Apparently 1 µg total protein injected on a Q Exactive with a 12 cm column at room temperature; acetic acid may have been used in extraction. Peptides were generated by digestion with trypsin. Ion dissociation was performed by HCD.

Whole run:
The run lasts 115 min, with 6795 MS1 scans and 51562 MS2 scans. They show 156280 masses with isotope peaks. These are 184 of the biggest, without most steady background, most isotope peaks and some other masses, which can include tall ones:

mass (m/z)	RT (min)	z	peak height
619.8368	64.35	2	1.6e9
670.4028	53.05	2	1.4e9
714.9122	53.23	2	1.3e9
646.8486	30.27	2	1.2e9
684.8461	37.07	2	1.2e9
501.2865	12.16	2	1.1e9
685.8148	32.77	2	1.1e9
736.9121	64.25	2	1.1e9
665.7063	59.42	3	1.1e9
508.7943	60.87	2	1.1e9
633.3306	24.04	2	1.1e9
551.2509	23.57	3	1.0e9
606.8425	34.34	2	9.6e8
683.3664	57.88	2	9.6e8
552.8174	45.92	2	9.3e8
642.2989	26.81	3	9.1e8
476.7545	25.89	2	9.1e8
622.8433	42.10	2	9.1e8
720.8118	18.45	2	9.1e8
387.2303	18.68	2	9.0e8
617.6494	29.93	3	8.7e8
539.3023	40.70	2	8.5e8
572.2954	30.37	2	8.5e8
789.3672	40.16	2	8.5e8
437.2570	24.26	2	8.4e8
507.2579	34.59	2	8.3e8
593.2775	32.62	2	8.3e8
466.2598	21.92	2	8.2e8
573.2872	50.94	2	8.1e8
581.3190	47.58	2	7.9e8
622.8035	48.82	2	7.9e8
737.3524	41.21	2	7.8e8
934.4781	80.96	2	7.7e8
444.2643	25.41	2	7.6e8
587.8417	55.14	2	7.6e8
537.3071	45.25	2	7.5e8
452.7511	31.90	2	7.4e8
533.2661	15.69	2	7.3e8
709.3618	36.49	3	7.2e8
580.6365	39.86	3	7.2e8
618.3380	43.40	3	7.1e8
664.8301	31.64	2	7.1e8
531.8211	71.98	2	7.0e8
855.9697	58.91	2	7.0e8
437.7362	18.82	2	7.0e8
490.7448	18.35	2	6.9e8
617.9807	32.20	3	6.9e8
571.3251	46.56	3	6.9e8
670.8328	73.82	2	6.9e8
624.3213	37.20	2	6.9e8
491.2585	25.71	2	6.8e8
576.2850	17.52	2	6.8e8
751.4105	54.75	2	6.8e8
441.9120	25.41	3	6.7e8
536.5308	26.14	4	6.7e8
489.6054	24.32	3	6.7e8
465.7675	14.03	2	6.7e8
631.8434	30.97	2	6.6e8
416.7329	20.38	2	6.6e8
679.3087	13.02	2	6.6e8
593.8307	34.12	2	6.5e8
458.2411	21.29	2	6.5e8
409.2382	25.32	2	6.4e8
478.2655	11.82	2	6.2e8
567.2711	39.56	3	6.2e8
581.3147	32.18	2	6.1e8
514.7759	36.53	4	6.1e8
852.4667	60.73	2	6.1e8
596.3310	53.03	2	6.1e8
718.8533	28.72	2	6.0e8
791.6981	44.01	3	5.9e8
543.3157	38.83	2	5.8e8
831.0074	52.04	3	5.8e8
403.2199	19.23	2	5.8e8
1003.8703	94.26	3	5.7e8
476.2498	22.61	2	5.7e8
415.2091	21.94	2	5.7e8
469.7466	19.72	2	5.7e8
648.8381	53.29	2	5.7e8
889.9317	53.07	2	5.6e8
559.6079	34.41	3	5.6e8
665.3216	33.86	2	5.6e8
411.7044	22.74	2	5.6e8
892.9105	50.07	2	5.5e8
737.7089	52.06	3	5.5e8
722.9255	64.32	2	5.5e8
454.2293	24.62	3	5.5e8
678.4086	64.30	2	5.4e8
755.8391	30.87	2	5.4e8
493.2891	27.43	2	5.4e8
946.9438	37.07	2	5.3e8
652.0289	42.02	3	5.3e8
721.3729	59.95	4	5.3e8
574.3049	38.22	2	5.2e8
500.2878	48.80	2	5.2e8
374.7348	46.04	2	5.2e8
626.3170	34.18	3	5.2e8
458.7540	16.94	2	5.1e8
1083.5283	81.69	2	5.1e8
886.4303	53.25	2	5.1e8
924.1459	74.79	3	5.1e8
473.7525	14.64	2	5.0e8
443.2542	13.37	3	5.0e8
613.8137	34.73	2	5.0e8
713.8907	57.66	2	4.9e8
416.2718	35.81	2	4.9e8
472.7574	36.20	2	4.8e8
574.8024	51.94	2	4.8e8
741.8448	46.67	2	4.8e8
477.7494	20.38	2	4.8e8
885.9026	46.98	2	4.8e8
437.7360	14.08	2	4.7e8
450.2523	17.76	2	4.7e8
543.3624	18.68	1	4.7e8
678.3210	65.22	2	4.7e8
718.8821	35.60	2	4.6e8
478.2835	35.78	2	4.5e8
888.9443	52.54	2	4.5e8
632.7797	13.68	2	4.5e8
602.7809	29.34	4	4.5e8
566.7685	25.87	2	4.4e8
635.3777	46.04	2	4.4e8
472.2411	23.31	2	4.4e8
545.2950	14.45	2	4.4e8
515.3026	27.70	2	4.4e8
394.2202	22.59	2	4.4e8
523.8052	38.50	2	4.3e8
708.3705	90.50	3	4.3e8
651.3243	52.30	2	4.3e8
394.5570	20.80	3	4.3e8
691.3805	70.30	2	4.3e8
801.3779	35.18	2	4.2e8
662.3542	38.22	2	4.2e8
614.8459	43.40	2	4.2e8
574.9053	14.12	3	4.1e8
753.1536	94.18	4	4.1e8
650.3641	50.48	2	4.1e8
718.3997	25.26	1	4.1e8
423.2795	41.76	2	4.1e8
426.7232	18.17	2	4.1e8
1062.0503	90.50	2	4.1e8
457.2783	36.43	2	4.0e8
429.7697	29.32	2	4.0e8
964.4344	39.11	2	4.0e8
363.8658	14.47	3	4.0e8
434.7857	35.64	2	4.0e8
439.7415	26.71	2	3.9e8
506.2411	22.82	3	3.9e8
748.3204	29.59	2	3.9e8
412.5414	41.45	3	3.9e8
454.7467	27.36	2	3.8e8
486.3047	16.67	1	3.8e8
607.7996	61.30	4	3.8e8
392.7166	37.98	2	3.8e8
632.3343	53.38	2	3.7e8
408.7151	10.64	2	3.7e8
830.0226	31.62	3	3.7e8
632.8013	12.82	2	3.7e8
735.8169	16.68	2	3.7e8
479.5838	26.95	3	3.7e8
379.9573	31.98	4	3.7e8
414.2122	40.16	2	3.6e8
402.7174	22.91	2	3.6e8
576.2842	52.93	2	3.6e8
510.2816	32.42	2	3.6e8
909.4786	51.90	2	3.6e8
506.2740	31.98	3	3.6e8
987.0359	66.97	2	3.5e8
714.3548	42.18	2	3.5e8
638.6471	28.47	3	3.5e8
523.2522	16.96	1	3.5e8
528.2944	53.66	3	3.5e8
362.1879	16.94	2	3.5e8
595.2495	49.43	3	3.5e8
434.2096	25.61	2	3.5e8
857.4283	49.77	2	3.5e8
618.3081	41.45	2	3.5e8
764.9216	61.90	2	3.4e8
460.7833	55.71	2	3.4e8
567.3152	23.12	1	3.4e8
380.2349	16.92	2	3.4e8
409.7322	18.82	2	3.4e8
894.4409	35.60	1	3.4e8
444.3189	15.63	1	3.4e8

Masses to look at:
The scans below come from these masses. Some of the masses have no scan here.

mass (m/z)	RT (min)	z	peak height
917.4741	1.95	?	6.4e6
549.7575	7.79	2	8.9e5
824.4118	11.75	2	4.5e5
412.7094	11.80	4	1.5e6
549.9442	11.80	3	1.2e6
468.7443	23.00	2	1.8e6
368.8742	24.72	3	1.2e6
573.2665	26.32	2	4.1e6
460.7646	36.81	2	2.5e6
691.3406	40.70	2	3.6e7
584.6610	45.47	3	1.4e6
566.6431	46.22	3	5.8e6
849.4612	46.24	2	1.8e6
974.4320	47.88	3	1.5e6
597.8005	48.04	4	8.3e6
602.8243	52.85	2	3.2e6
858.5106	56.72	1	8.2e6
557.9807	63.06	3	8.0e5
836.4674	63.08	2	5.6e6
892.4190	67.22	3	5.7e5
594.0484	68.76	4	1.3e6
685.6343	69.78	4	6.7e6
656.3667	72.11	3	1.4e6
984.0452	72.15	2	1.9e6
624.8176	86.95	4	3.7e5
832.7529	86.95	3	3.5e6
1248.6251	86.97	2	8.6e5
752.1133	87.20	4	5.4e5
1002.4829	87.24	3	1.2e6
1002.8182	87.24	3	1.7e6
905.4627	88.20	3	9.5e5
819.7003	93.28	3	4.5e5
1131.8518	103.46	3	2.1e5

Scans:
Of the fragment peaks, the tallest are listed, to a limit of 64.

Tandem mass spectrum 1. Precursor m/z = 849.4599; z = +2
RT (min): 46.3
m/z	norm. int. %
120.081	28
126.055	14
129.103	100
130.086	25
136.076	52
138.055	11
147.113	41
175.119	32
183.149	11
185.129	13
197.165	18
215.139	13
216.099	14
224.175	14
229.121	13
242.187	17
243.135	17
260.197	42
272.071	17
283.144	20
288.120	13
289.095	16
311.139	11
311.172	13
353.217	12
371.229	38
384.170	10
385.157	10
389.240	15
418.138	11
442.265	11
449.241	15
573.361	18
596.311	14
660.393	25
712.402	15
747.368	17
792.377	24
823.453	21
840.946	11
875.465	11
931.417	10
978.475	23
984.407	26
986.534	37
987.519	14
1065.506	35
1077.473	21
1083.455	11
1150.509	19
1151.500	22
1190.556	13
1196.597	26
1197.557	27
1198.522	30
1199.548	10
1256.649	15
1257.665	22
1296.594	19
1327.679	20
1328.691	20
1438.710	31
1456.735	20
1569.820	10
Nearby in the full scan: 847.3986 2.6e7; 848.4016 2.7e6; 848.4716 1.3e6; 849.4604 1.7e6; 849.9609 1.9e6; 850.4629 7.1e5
Fragment assignments:
147.113	y1 +K
260.197	y2 +I
389.240	y3 +E
573.361	y5 +AL
660.393	y6 +S
823.453	y7 +Y
1256.649	y11
1327.679	y12 +A
1456.735	y13 +E
1569.820	y14 +L
242.187	b2 +KL
371.229	b3 +E
442.265	b4 +A
712.402	b7 +GNV
875.465	b8 +Y
1196.597	b11 +YSA
1438.710	b13 +LE
129.103	y1-H2O
130.086	y1-NH3
224.175	b2-H2O
353.217	b3-H2O
596.311	b6-NH3
840.946	parent-NH3 2+
185.129	int. AL
215.139	int. LE-CO
243.135	int. LE
136.076	Y immonium
1328.691	y12 iso1
First choice: KLEAGNVYYSALEIK
Conf.: very high, 99%

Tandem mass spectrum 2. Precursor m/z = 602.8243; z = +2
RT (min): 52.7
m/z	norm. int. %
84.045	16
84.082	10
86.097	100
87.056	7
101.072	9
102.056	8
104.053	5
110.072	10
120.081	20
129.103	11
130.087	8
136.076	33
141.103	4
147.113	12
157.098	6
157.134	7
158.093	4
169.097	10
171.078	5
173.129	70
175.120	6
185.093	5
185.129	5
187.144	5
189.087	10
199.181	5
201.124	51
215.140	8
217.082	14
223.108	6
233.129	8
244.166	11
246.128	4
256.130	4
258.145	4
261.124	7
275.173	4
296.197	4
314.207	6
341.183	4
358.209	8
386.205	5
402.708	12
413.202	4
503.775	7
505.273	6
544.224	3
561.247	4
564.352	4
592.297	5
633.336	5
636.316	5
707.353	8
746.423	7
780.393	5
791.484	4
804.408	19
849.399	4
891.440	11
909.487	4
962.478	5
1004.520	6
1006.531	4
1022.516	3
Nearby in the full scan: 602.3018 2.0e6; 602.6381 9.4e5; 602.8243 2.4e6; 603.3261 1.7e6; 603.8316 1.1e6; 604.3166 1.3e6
Fragment assignments:
147.113	y1 +K
244.166	y2 +P
358.209	y3 +N
505.273	y4 +F
636.316	y5 +M
707.353	y6 +A
804.408	y7 +P
402.708	y7 2+
891.440	y8 +S
1004.520	y9 +L
201.124	b2 +SL
314.207	b3 +L
129.103	y1-H2O
130.087	y1-NH3
341.183	y3-NH3
296.197	b3-H2O
173.129	a2
141.103	int. PA-CO
157.098	int. SP-CO
169.097	int. PA
185.093	int. SP
256.130	int. SPA
561.247	int. PAMFN
84.082	K-NH3 immonium
86.097	L/I immonium
87.056	N immonium
104.053	M immonium
120.081	F immonium
First choice: SLLSPAMFNPK
Conf.: very high, 99%

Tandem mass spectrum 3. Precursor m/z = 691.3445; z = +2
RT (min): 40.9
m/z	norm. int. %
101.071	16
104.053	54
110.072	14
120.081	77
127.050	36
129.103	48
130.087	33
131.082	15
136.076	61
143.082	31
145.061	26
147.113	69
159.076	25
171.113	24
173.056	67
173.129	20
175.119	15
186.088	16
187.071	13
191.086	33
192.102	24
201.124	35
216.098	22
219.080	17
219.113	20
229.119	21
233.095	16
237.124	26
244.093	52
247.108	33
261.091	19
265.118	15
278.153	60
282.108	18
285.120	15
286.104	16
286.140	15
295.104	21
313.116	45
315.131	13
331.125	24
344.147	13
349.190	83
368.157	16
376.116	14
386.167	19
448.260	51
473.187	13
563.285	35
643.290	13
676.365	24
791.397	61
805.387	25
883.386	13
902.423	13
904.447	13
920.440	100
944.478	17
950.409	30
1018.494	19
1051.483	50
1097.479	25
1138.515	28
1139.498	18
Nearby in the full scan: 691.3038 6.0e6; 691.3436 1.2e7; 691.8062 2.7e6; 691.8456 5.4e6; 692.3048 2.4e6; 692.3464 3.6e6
Fragment assignments:
147.113	y1 +K
278.153	y2 +M
805.387	y7
904.447	y8 +V
1018.494	y9 +N
265.118	b2 +YT
129.103	y1-H2O
130.087	y1-NH3
247.108	b2-H2O
237.124	a2
315.131	int. GQE
101.071	Q immonium
104.053	M immonium
136.076	Y immonium
First choice: YTVNVNGQEVMK
Conf.: very high, 98%

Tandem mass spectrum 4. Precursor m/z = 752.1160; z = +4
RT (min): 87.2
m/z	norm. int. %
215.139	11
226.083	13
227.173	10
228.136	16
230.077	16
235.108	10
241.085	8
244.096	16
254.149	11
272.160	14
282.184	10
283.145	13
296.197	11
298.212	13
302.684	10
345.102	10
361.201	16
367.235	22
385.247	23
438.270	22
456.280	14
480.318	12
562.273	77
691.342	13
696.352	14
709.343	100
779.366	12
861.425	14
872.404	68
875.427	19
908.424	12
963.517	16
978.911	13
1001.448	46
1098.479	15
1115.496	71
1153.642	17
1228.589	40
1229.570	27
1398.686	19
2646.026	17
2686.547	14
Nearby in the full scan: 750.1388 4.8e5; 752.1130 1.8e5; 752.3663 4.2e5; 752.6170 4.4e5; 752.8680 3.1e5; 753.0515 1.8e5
Fragment assignments:
361.201	y2 +WR
562.273	y4 +SN
709.343	y5 +F
872.404	y6 +Y
1001.448	y7 +E
1115.496	y8 +N
1228.589	y9 +L
1398.686	y11 +GL
298.212	b3 +ALL
385.247	b4 +S
691.342	y5-H2O
1098.479	y8-NH3
367.235	b4-H2O
480.318	b5-H2O
228.136	int. LN
230.077	int. DGG
235.108	int. SF
244.096	int. DQ
254.149	int. SLA-H2O
272.160	int. SLA
First choice: ALLSLATSSGSFDGGDQGLLNEYFSNWR
Conf.: high, 90%

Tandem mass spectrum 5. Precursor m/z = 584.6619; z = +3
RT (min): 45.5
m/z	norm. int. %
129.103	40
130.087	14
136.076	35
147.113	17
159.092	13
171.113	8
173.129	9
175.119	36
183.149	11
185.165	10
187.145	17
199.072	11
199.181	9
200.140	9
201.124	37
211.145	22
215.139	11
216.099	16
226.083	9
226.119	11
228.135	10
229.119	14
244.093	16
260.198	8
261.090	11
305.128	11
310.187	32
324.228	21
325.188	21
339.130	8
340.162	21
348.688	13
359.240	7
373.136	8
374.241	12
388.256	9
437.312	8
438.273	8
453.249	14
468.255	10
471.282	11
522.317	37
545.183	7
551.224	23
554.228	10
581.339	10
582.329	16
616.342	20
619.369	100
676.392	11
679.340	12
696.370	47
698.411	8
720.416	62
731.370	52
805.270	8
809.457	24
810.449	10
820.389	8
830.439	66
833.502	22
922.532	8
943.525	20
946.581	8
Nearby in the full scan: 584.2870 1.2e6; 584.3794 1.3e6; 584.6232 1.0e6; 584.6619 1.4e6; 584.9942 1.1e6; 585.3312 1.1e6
Fragment assignments:
147.113	y1 +K
260.198	y2 +I
388.256	y4 +GA
616.342	y6 +NN
731.370	y7 +D
830.439	y8 +V
943.525	y9 +L
229.119	b2 +DL
582.329	b5 +KPQ
696.370	b6 +N
348.688	b6 2+
809.457	b7 +L
922.532	b8 +L
129.103	y1-H2O
130.087	y1-NH3
679.340	b6-NH3
201.124	a2
340.162	int. PQN
453.249	int. PQNL
468.255	int. KPQN
First choice: DLKPQNLLVDNNGAIK
Conf.: very high, 99%

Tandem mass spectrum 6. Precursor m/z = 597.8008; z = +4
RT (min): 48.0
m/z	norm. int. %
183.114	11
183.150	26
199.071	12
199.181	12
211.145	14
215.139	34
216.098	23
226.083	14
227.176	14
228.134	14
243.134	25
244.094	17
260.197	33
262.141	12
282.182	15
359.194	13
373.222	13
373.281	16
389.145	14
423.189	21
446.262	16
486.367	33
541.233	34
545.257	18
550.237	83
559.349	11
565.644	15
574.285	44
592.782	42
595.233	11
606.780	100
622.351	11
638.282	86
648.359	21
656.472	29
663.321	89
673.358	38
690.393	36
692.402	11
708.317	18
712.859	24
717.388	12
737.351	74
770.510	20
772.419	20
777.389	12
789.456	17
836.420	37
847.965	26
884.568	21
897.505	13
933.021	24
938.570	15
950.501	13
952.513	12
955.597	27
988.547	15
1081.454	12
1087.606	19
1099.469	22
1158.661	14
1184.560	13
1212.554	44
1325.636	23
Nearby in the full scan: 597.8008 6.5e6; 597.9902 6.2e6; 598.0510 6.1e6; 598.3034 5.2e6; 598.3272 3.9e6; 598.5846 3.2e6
Fragment assignments:
423.189	y3 +M[+15.9949]EK
638.282	y5 +SQ
737.351	y6 +V
836.420	y7 +V
1099.469	b9
550.237	b9 2+
1212.554	b10 +L
606.780	b10 2+
1325.636	b11 +L
663.321	b11 2+
712.859	b12 2+ +V
359.194	y3-CH4SO
574.285	y5-CH4SO
673.358	y6-CH4SO
772.419	y7-CH4SO
1081.454	b9-H2O
541.233	b9-H2O 2+
1184.560	a10
First choice: MMHTRPEESLLVQVVSQM[+15.9949]EK
Conf.: high, 90%

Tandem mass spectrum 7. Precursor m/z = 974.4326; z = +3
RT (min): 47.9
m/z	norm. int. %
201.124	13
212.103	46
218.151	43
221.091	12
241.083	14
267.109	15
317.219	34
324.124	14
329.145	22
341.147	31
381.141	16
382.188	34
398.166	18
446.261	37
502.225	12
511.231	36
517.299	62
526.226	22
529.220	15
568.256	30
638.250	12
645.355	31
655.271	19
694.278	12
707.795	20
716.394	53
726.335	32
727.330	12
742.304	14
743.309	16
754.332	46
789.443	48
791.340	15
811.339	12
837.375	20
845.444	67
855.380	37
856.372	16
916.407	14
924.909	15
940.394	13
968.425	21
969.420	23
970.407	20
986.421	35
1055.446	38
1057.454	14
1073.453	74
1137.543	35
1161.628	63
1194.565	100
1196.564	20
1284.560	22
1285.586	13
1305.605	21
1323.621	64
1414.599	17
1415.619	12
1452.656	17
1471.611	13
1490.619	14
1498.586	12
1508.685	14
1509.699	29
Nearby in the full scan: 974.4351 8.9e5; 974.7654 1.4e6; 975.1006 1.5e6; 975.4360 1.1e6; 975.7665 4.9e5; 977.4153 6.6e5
Fragment assignments:
218.151	y2 +AK
317.219	y3 +V
446.261	y4 +E
517.299	y5 +A
645.355	y6 +Q
716.394	y7 +A
845.444	y8 +E
1137.543	y10 +YE
1194.565	y11 +G
1323.621	y12 +E
726.335	y13 2+ +Q
1508.685	y14 +G
924.909	y17 2+ +PNE
968.425	y18 2+ +S
382.188	b3 +MLH
511.231	b4 +E
568.256	b5 +G
754.332	b6 +W
855.380	b7 +T
986.421	b8 +M
1073.453	b9 +S
1284.560	b11 +PN
201.124	y2-NH3
1305.605	y12-H2O
916.407	y17-NH3 2+
837.375	b7-H2O
1055.446	b9-H2O
212.103	int. PN
221.091	int. GY
267.109	int. HE
329.145	int. EAQ
341.147	int. PNE
398.166	int. PNEG
526.226	int. PNEGQ
655.271	int. PNEGQE
First choice: MLHEGWTMSPNEGQEGYEEAQAEVAK
Conf.: very high, 99%

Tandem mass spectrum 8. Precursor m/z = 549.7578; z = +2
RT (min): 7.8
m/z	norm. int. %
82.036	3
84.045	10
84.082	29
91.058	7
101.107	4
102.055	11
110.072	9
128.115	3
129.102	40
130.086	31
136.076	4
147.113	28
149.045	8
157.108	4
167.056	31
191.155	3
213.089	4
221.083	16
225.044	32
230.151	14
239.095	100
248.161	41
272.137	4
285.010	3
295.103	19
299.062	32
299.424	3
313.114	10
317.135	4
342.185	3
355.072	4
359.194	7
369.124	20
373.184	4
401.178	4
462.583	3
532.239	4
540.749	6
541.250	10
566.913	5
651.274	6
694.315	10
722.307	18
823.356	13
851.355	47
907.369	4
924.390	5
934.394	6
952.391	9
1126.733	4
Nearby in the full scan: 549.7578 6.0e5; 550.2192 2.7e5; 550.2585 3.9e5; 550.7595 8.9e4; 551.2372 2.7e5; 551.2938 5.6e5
Fragment assignments:
147.113	y1 +K
248.161	y2 +T
272.137	b2 +RD
401.178	b3 +E
651.274	b5 +YS
722.307	b6 +A
851.355	b7 +E
129.102	y1-H2O
130.086	y1-NH3
230.151	y2-H2O
359.194	y3-H2O
924.390	y8-H2O
317.135	b5-H2O 2+
934.394	b8-H2O
373.184	a3
694.315	a6
823.356	a7
540.749	parent-H2O 2+
541.250	parent-NH3 2+
84.045	E-H2O immonium
84.082	K-NH3 immonium
101.107	K immonium
102.055	E immonium
136.076	Y immonium
First choice: RDEYSAETK
Conf.: very high, 99%

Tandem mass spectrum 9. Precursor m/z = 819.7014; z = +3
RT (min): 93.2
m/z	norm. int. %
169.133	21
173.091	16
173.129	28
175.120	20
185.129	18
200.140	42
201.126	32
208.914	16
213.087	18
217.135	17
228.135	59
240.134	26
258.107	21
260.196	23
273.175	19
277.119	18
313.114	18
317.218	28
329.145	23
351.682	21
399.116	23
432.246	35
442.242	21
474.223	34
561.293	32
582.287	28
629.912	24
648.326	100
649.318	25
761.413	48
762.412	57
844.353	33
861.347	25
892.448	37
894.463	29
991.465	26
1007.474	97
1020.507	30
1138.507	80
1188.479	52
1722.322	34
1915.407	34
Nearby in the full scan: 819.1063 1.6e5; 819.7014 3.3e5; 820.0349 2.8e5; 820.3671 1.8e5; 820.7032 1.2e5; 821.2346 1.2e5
Fragment assignments:
260.196	y2 +LK
317.218	y3 +G
432.246	y4 +D
561.293	y5 +E
648.326	y6 +S
761.413	y7 +L
892.448	y8 +M
1007.474	y9 +D
1138.507	y10 +M
228.135	b2 +NL
844.353	b8-NH3
1188.479	b11-H2O
200.140	a2
173.129	int. SL-CO
201.126	int. SL
258.107	int. GEA
277.119	int. FE
First choice: NLDNGEAFEESLMDMLSEDGLK
Conf.: high, 90%

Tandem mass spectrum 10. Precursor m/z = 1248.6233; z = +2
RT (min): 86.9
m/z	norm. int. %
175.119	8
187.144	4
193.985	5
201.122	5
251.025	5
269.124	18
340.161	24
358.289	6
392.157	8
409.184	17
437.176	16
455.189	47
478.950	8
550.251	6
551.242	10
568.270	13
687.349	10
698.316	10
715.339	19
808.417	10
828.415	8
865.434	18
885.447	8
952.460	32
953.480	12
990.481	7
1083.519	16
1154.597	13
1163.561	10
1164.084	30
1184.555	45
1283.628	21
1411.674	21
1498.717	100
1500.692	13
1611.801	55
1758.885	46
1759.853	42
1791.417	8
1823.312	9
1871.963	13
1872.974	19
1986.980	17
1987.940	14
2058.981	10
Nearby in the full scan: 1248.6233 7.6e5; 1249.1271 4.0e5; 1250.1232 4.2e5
Fragment assignments:
175.119	y1 +R
808.417	y6
865.434	y7 +G
952.460	y8 +S
1083.519	y9 +M
1184.555	y10 +T
1283.628	y11 +V
1411.674	y12 +Q
1498.717	y13 +S
1611.801	y14 +I
1758.885	y15 +F
1871.963	y16 +L
1986.980	y17 +D
1163.561	y21 2+
885.447	b9
201.122	int. IS
269.124	int. PGN
340.161	int. APGN
455.189	int. PGNAD
568.270	int. PGNADL
1872.974	y16 iso1
First choice: VAPGNADLFISQVTMSGFQNMLR
Conf.: very high, 99%

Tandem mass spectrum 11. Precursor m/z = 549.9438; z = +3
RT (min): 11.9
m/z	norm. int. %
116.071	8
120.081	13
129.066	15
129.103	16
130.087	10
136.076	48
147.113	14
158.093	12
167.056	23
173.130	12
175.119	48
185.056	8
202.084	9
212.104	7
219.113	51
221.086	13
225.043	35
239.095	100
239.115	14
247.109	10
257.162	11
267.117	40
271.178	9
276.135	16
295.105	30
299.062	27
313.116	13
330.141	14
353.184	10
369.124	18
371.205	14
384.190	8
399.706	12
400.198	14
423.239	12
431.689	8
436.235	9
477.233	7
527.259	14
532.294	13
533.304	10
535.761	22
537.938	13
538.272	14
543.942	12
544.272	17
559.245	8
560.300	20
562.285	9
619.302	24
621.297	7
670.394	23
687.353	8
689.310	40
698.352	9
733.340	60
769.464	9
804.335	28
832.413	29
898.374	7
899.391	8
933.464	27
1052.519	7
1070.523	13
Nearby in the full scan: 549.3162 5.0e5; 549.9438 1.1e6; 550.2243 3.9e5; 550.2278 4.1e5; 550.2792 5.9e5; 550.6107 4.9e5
Fragment assignments:
175.119	y1 +R
562.285	y4 +C[+57.0215]NL
619.302	y5 +G
733.340	y6 +N
832.413	y7 +V
933.464	y8 +T
1070.523	y9 +H
535.761	y9 2+
158.093	y1-NH3
271.178	y2-NH3
1052.519	y9-H2O
527.259	y9-NH3 2+
687.353	y12-H2O 2+
239.115	b2-H2O
353.184	b3-NH3
423.239	b4-H2O
560.300	b5-H2O
698.352	b6-NH3
399.706	b7-H2O 2+
400.198	b7-NH3 2+
543.942	parent-H2O 3+
544.272	parent-NH3 3+
First choice: QQLAHHTVNGC[+57.0215]NLR
Conf.: very high, 99%

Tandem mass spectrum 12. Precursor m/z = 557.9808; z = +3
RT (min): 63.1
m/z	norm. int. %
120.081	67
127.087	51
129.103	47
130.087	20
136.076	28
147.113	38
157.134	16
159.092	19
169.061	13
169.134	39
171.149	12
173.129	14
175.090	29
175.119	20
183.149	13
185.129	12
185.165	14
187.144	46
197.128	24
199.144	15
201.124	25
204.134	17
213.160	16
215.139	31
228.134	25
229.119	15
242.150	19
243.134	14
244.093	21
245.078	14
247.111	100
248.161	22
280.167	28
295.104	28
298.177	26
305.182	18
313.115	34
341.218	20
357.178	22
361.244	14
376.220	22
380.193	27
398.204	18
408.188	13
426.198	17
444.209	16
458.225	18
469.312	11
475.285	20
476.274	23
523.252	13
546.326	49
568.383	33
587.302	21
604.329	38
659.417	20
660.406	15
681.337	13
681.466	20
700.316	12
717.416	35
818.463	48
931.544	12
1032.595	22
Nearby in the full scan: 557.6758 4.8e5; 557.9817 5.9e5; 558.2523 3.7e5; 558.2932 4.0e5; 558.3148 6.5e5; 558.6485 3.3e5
Fragment assignments:
147.113	y1 +K
248.161	y2 +T
361.244	y3 +L
476.274	y4 +D
604.329	y5 +Q
717.416	y6 +I
818.463	y7 +T
931.544	y8 +L
1032.595	y9 +T
244.093	b3 +EGG
444.209	b5 +SI
129.103	y1-H2O
130.087	y1-NH3
587.302	y5-NH3
169.061	b2-H2O
313.115	b4-H2O
426.198	b5-H2O
523.252	b6-H2O
280.167	int. SIP-H2O
298.177	int. SIP
357.178	int. IQD
458.225	int. TIQD
First choice: EGGSIPVTLTIQDLTK
Conf.: very high, 99%

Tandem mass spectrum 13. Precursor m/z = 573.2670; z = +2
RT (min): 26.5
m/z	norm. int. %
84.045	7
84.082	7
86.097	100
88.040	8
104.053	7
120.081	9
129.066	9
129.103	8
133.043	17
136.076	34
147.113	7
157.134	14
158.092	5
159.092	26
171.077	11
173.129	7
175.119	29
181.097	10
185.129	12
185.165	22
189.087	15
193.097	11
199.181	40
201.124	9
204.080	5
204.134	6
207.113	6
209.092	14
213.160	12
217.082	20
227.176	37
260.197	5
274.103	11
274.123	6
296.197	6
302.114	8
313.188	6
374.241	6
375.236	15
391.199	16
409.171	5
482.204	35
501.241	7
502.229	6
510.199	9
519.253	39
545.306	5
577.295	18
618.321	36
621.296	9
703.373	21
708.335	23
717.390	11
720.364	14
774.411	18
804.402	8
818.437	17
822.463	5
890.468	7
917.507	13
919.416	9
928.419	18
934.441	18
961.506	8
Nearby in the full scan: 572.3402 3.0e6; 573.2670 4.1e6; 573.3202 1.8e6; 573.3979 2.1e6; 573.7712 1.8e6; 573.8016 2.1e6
Fragment assignments:
175.119	y1 +R
391.199	y3 +SE
519.253	y4 +Q
618.321	y5 +V
804.402	y6 +W
158.092	y1-NH3
501.241	y4-H2O
502.229	y4-NH3
209.092	b2-H2O
510.199	b4-H2O
84.045	E-H2O immonium
88.040	D immonium
159.092	W immonium
First choice: EPDWVQSER
Conf.: very high, 99%
Further peaks fit a co-eluting peptide: ILVTGASQGIGK, charge 2, m/z 572.34; its peaks: y1 147.113, y2 204.134, b2 227.176, y4 374.241, y8 717.390, y9 818.437, y10 917.507

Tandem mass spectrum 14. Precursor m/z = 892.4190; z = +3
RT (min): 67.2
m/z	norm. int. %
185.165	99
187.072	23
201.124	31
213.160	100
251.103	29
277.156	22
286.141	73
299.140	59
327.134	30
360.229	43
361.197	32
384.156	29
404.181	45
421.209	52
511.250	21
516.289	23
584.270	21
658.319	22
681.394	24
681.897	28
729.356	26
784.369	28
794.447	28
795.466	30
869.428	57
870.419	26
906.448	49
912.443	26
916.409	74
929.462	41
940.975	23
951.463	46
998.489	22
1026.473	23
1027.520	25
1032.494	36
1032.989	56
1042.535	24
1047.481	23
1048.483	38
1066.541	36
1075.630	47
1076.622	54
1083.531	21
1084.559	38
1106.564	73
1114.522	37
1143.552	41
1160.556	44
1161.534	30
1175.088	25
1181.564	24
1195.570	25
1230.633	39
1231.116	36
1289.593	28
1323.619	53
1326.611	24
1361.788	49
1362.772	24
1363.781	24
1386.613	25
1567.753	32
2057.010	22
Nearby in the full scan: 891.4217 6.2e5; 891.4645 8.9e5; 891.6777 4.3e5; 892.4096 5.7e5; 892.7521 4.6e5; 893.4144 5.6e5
Fragment assignments:
511.250	y4
658.319	y5 +F
729.356	y6 +A
929.462	y8 +SL
1066.541	y9 +H
1181.564	y10 +D
1567.753	y14
784.369	y14 2+
869.428	y16 2+ +GL
1032.494	y18 2+ +YY
1195.570	y20 2+ +YY
286.141	b3 +LGD
912.443	y8-NH3
1032.989	y18 2+ iso1
First choice: LGDYYYYGLGTEVDHSLAFSNYK
Conf.: high, 90%

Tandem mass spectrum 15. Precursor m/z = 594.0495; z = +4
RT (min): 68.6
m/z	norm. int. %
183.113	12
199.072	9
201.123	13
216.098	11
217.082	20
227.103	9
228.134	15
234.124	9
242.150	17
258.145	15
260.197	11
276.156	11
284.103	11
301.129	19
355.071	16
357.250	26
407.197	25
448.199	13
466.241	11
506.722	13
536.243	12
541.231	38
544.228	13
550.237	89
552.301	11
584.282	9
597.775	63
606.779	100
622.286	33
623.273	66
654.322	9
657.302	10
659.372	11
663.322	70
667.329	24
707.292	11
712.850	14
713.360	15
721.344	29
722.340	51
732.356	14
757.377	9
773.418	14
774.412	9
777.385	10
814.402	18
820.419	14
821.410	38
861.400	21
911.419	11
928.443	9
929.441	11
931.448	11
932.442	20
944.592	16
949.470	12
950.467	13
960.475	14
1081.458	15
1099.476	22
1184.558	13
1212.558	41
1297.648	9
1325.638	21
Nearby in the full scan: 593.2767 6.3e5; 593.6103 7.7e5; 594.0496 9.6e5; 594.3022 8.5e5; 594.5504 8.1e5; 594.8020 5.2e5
Relative to scan 6, this peptide measures about 15.01 Da lighter. The peaks in common include scan 6's b9, b9 2+, b10, b10 2+, b11, b11 2+ and b12 2+. Shifted by that mass: scan 6's y5 to 623.273, y6 to 722.340, y7 to 821.410.
Fragment assignments:
276.156	y2 +EK
407.197	y3 +M
536.243	y4 +Q[+0.9840]
623.273	y5 +S
722.340	y6 +V
821.410	y7 +V
949.470	y8 +Q
657.302	b5
506.722	b8 2+ +PEE
1099.476	b9 +S
550.237	b9 2+
1212.558	b10 +L
606.779	b10 2+
1325.638	b11 +L
663.322	b11 2+
712.850	b12 2+ +V
258.145	y2-H2O
932.442	y8-NH3
1081.458	b9-H2O
541.231	b9-H2O 2+
597.775	b10-H2O 2+
654.322	b11-H2O 2+
1184.558	a10
1297.648	a11
183.113	int. SL-H2O
199.072	int. ES-H2O
201.123	int. SL
217.082	int. ES
227.103	int. PE
228.134	int. VQ
950.467	y8 iso1
First choice: MMHTRPEESLLVQVVSQ[+0.9840]MEK
Conf.: very high, 99%

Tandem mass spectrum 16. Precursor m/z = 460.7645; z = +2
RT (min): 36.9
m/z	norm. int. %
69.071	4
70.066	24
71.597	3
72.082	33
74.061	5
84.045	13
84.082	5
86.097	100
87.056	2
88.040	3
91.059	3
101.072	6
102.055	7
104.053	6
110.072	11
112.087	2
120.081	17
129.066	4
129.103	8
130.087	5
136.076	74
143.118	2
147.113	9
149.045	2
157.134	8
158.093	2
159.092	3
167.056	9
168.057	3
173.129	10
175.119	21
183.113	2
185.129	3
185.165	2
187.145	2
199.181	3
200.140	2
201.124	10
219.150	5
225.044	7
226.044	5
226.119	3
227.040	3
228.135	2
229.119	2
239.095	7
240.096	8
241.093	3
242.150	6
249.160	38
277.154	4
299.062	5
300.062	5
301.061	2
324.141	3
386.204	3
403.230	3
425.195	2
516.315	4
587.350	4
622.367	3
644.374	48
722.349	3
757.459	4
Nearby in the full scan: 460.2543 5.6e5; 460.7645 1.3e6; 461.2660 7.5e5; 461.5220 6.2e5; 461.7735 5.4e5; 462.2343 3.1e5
Fragment assignments:
175.119	y1 +R
403.230	y3 +LD
516.315	y4 +I
587.350	y5 +A
644.374	y6 +G
757.459	y7 +I
277.154	b2 +YI
158.093	y1-NH3
386.204	y3-NH3
249.160	a2
101.072	int. GA-CO
129.066	int. GA
157.134	int. AI-CO
185.129	int. AI
201.124	int. LD-CO
229.119	int. LD
242.150	int. IGA
86.097	L/I immonium
88.040	D immonium
112.087	R-NH3 immonium
136.076	Y immonium
First choice: YIGAILDR
Conf.: very high, 99%

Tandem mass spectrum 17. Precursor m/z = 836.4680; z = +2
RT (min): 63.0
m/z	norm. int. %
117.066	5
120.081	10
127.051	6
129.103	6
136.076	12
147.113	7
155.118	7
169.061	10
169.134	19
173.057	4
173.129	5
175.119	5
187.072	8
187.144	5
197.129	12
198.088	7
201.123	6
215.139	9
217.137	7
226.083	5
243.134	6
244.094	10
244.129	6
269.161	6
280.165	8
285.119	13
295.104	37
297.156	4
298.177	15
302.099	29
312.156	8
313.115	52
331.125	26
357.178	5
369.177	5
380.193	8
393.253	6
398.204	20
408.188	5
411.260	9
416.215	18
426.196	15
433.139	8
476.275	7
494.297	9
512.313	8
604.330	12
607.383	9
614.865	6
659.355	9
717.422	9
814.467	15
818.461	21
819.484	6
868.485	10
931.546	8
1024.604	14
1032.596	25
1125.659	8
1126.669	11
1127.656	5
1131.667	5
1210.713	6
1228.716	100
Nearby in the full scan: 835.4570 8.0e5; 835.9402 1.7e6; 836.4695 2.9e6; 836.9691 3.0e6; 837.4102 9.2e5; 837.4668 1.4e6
The same neutral mass as scan 12, in a different charge state and at about the same time. Recurring here: that scan's b3, y1, y4, y5, y6, y7, y8 and y9.
Fragment assignments:
147.113	y1 +K
476.275	y4 +DLT
604.330	y5 +Q
717.422	y6 +I
818.461	y7 +T
931.546	y8 +L
1032.596	y9 +T
1131.667	y10 +V
1228.716	y11 +P
614.865	y11 2+
187.072	b2 +EG
244.094	b3 +G
331.125	b4 +S
129.103	y1-H2O
1210.713	y11-H2O
169.061	b2-H2O
226.083	b3-H2O
313.115	b4-H2O
426.196	b5-H2O
169.134	int. PV-CO
173.129	int. SI-CO
187.144	int. TL-CO
197.129	int. PV
201.123	int. SI
215.139	int. TL
280.165	int. SIP-H2O
298.177	int. SIP
357.178	int. IQD
411.260	int. IPVT
First choice: EGGSIPVTLTIQDLTK
Conf.: very high, 99%
Further peaks fit a co-eluting peptide: DGEMITPLPTLNEIK, charge 2, m/z 835.94; its peaks: b2 173.057, b3 302.099, b4 433.139, y7 814.467, y9 1024.604, y10 1125.659

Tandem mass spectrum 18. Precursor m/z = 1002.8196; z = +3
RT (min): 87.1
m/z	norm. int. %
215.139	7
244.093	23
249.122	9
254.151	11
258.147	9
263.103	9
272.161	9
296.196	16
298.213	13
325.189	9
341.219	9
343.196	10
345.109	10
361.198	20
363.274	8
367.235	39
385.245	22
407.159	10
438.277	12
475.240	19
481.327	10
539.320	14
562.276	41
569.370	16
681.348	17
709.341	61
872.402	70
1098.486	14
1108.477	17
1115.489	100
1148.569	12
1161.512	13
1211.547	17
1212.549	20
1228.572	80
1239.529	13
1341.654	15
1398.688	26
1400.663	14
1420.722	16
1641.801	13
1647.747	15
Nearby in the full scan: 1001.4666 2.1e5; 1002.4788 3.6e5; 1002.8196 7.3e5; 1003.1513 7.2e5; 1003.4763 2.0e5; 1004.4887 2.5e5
Fragment assignments:
361.198	y2 +WR
475.240	y3 +N
562.276	y4 +S
709.341	y5 +F
872.402	y6 +Y
1115.489	y8 +NE
1228.572	y9 +L
1341.654	y10 +L
1398.688	y11 +G
298.213	b3 +ALL
385.245	b4 +S
569.370	b6 +LA
1211.547	y9-NH3
367.235	b4-H2O
1647.747	b18-NH3
244.093	int. DQ
254.151	int. SLA-H2O
263.103	int. FD
272.161	int. SLA
341.219	int. LLN
1212.549	y9-NH3 iso1
First choice: ALLSLATSSGSFDGGDQGLLNEYFSNWR via the M+1 peak
Conf.: high, 90%

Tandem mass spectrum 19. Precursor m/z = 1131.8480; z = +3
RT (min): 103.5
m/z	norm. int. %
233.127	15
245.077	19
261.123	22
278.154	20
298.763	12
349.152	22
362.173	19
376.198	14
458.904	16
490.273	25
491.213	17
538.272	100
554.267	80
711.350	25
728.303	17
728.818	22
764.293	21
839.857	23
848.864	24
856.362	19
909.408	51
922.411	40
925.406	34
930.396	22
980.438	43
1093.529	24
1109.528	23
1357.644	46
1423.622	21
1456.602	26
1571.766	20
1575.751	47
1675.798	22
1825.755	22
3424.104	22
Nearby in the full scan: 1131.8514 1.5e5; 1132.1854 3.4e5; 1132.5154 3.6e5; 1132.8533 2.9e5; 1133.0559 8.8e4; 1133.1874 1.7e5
Fragment assignments:
278.154	y2 +MK
538.272	y4 +PY
909.408	y8
980.438	y9 +A
1093.529	y10 +L
261.123	b2 +YP
233.127	a2
491.213	int. FVDE
764.293	int. PM[+15.9949]DQEF
First choice: YPM[+15.9949]DQEFSVDNLQQFVDEVLAGNAEPYMK
Conf.: low, 60%

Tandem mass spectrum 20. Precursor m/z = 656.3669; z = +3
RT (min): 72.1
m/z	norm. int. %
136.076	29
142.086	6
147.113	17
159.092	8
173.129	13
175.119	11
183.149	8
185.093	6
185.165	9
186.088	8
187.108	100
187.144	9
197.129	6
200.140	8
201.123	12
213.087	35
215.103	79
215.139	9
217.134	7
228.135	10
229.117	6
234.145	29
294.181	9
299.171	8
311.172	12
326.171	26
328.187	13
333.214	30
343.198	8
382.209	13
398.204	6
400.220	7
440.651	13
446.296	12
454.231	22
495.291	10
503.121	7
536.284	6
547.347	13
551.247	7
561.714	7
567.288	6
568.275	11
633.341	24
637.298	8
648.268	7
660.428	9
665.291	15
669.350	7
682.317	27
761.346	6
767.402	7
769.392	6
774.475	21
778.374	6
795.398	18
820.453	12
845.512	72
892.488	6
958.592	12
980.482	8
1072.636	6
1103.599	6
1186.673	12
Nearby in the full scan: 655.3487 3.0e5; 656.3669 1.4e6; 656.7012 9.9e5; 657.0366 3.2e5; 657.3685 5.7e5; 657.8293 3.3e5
Fragment assignments:
147.113	y1 +K
234.145	y2 +S
333.214	y3 +V
446.296	y4 +I
547.347	y5 +T
660.428	y6 +L
774.475	y7 +N
845.512	y8 +A
958.592	y9 +I
1072.636	y10 +N
1186.673	y11 +N
820.453	y15 2+
215.103	b2 +DV
328.187	b3 +I
215.139	y4-NH3 2+
187.108	a2
185.093	int. PD-CO
186.088	int. AN
200.140	int. NI-CO
201.123	int. DL-CO
213.087	int. PD
228.135	int. NI
229.117	int. DL
299.171	int. NIA
326.171	int. IPD
400.220	int. ANLT
454.231	int. PDLQ
568.275	int. PDLQN
682.317	int. PDLQNN
First choice: DVIPDLQNNIANLTIVSK
Conf.: very high, 99%

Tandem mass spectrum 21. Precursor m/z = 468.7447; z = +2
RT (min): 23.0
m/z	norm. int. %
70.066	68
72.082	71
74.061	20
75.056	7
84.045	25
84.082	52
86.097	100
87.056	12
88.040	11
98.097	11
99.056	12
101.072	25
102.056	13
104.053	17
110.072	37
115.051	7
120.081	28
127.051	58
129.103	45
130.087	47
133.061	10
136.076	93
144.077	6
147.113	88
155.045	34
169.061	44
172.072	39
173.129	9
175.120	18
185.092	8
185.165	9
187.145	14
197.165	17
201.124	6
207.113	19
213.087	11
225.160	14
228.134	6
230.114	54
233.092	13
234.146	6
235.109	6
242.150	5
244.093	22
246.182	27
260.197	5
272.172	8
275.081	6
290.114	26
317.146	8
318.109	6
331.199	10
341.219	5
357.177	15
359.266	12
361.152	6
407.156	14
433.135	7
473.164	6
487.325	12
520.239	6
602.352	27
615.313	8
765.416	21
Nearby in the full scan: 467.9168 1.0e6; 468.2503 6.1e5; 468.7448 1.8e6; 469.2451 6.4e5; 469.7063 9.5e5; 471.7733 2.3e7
Fragment assignments:
147.113	y1 +K
246.182	y2 +V
359.266	y3 +L
487.325	y4 +Q
602.352	y5 +D
765.416	y6 +Y
172.072	b2 +GN
129.103	y1-H2O
130.087	y1-NH3
155.045	b2-NH3
318.109	b3-NH3
433.135	b4-NH3
144.077	a2
242.150	int. QL
244.093	int. DQ
341.219	int. QLV
357.177	int. DQL
407.156	int. YDQ
520.239	int. YDQL
72.082	V immonium
84.045	Q-NH3 immonium
84.082	K-NH3 immonium
86.097	L/I immonium
87.056	N immonium
88.040	D immonium
101.072	Q immonium
136.076	Y immonium
First choice: GNYDQLVK
Conf.: very high, 99%

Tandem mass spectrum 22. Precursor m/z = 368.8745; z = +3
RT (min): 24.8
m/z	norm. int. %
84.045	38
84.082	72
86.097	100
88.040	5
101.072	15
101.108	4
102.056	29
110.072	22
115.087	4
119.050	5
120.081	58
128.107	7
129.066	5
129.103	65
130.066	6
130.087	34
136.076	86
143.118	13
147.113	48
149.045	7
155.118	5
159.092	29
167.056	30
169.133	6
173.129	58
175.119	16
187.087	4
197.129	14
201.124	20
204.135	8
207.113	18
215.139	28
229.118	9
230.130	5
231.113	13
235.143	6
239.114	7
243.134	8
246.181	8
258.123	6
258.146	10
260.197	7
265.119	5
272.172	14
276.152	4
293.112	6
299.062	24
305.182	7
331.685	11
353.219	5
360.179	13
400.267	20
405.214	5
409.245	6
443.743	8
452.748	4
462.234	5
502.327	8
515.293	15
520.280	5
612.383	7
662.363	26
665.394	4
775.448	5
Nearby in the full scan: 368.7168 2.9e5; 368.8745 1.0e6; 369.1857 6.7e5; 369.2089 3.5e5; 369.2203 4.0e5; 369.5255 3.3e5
Fragment assignments:
175.119	y1 +R
272.172	y2 +P
400.267	y3 +K
515.293	y4 +D
662.363	y5 +F
331.685	y5 2+
775.448	y6 +I
452.748	y7 2+ +E
201.124	b2 +TV
443.743	y7-H2O 2+
173.129	a2
84.045	E-H2O immonium
84.082	K-NH3 immonium
86.097	L/I immonium
88.040	D immonium
101.108	K immonium
102.056	E immonium
120.081	F immonium
First choice: TVEIFDKPR
Conf.: very high, 99%

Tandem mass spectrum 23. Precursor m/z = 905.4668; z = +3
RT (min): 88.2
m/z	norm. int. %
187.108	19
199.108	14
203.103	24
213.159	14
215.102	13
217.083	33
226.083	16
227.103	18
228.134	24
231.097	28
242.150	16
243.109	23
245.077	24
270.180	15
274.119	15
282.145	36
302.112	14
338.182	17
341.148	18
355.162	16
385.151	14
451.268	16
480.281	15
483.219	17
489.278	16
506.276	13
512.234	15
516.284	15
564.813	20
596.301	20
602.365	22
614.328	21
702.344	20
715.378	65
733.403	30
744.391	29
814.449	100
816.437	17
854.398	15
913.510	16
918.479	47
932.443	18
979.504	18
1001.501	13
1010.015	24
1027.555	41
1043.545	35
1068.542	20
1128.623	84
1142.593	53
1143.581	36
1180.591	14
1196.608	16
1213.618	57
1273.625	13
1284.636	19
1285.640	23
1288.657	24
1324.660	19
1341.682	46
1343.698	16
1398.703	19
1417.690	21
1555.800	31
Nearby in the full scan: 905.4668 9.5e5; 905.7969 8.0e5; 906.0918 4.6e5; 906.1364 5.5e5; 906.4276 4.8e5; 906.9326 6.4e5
Fragment assignments:
338.182	y2 +YR
451.268	y3 +L
614.328	y4 +Y
715.378	y5 +T
814.449	y6 +V
913.510	y7 +V
1027.555	y8 +N
1142.593	y9 +D
1213.618	y10 +A
1341.682	y11 +Q
1555.800	y13 +DV
231.097	b2 +TE
932.443	b9
1273.625	b12 +LLD
1196.608	y10-NH3
1324.660	y11-NH3
918.479	y16-NH3 2+
512.234	b5-H2O
203.103	a2
187.108	int. DV-CO
199.108	int. PT
215.102	int. DV
227.103	int. EP
228.134	int. VQ
516.284	int. PSFAL
First choice: TEPTTPSFALLDVQADNVVTYLYR via the M+1 peak
Conf.: very high, 99%

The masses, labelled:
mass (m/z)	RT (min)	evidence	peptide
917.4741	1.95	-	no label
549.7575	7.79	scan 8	RDEYSAETK
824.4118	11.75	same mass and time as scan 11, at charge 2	QQLAHHTVNGC[+57.0215]NLR
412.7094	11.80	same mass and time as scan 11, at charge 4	QQLAHHTVNGC[+57.0215]NLR
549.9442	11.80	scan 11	QQLAHHTVNGC[+57.0215]NLR
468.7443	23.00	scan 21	GNYDQLVK
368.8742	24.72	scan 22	TVEIFDKPR
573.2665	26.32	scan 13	EPDWVQSER
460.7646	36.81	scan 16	YIGAILDR
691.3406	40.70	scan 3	YTVNVNGQEVMK
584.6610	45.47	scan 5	DLKPQNLLVDNNGAIK
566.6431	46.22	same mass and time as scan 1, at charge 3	KLEAGNVYYSALEIK
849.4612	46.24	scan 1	KLEAGNVYYSALEIK
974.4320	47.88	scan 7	MLHEGWTMSPNEGQEGYEEAQAEVAK
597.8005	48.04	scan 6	MMHTRPEESLLVQVVSQM[+15.9949]EK
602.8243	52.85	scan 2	SLLSPAMFNPK
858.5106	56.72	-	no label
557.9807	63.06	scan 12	EGGSIPVTLTIQDLTK
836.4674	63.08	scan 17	EGGSIPVTLTIQDLTK
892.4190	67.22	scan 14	LGDYYYYGLGTEVDHSLAFSNYK
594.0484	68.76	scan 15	MMHTRPEESLLVQVVSQ[+0.9840]MEK
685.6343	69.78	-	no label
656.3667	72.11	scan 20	DVIPDLQNNIANLTIVSK
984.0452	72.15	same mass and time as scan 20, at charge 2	DVIPDLQNNIANLTIVSK
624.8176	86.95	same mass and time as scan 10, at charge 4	VAPGNADLFISQVTMSGFQNMLR
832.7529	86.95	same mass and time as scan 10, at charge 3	VAPGNADLFISQVTMSGFQNMLR
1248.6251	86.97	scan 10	VAPGNADLFISQVTMSGFQNMLR
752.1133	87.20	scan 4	ALLSLATSSGSFDGGDQGLLNEYFSNWR
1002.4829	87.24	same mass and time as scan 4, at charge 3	ALLSLATSSGSFDGGDQGLLNEYFSNWR
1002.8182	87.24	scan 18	ALLSLATSSGSFDGGDQGLLNEYFSNWR via the M+1 peak
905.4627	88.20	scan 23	TEPTTPSFALLDVQADNVVTYLYR via the M+1 peak
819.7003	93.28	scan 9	NLDNGEAFEESLMDMLSEDGLK
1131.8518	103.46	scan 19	YPM[+15.9949]DQEFSVDNLQQFVDEVLAGNAEPYMK (uncertain)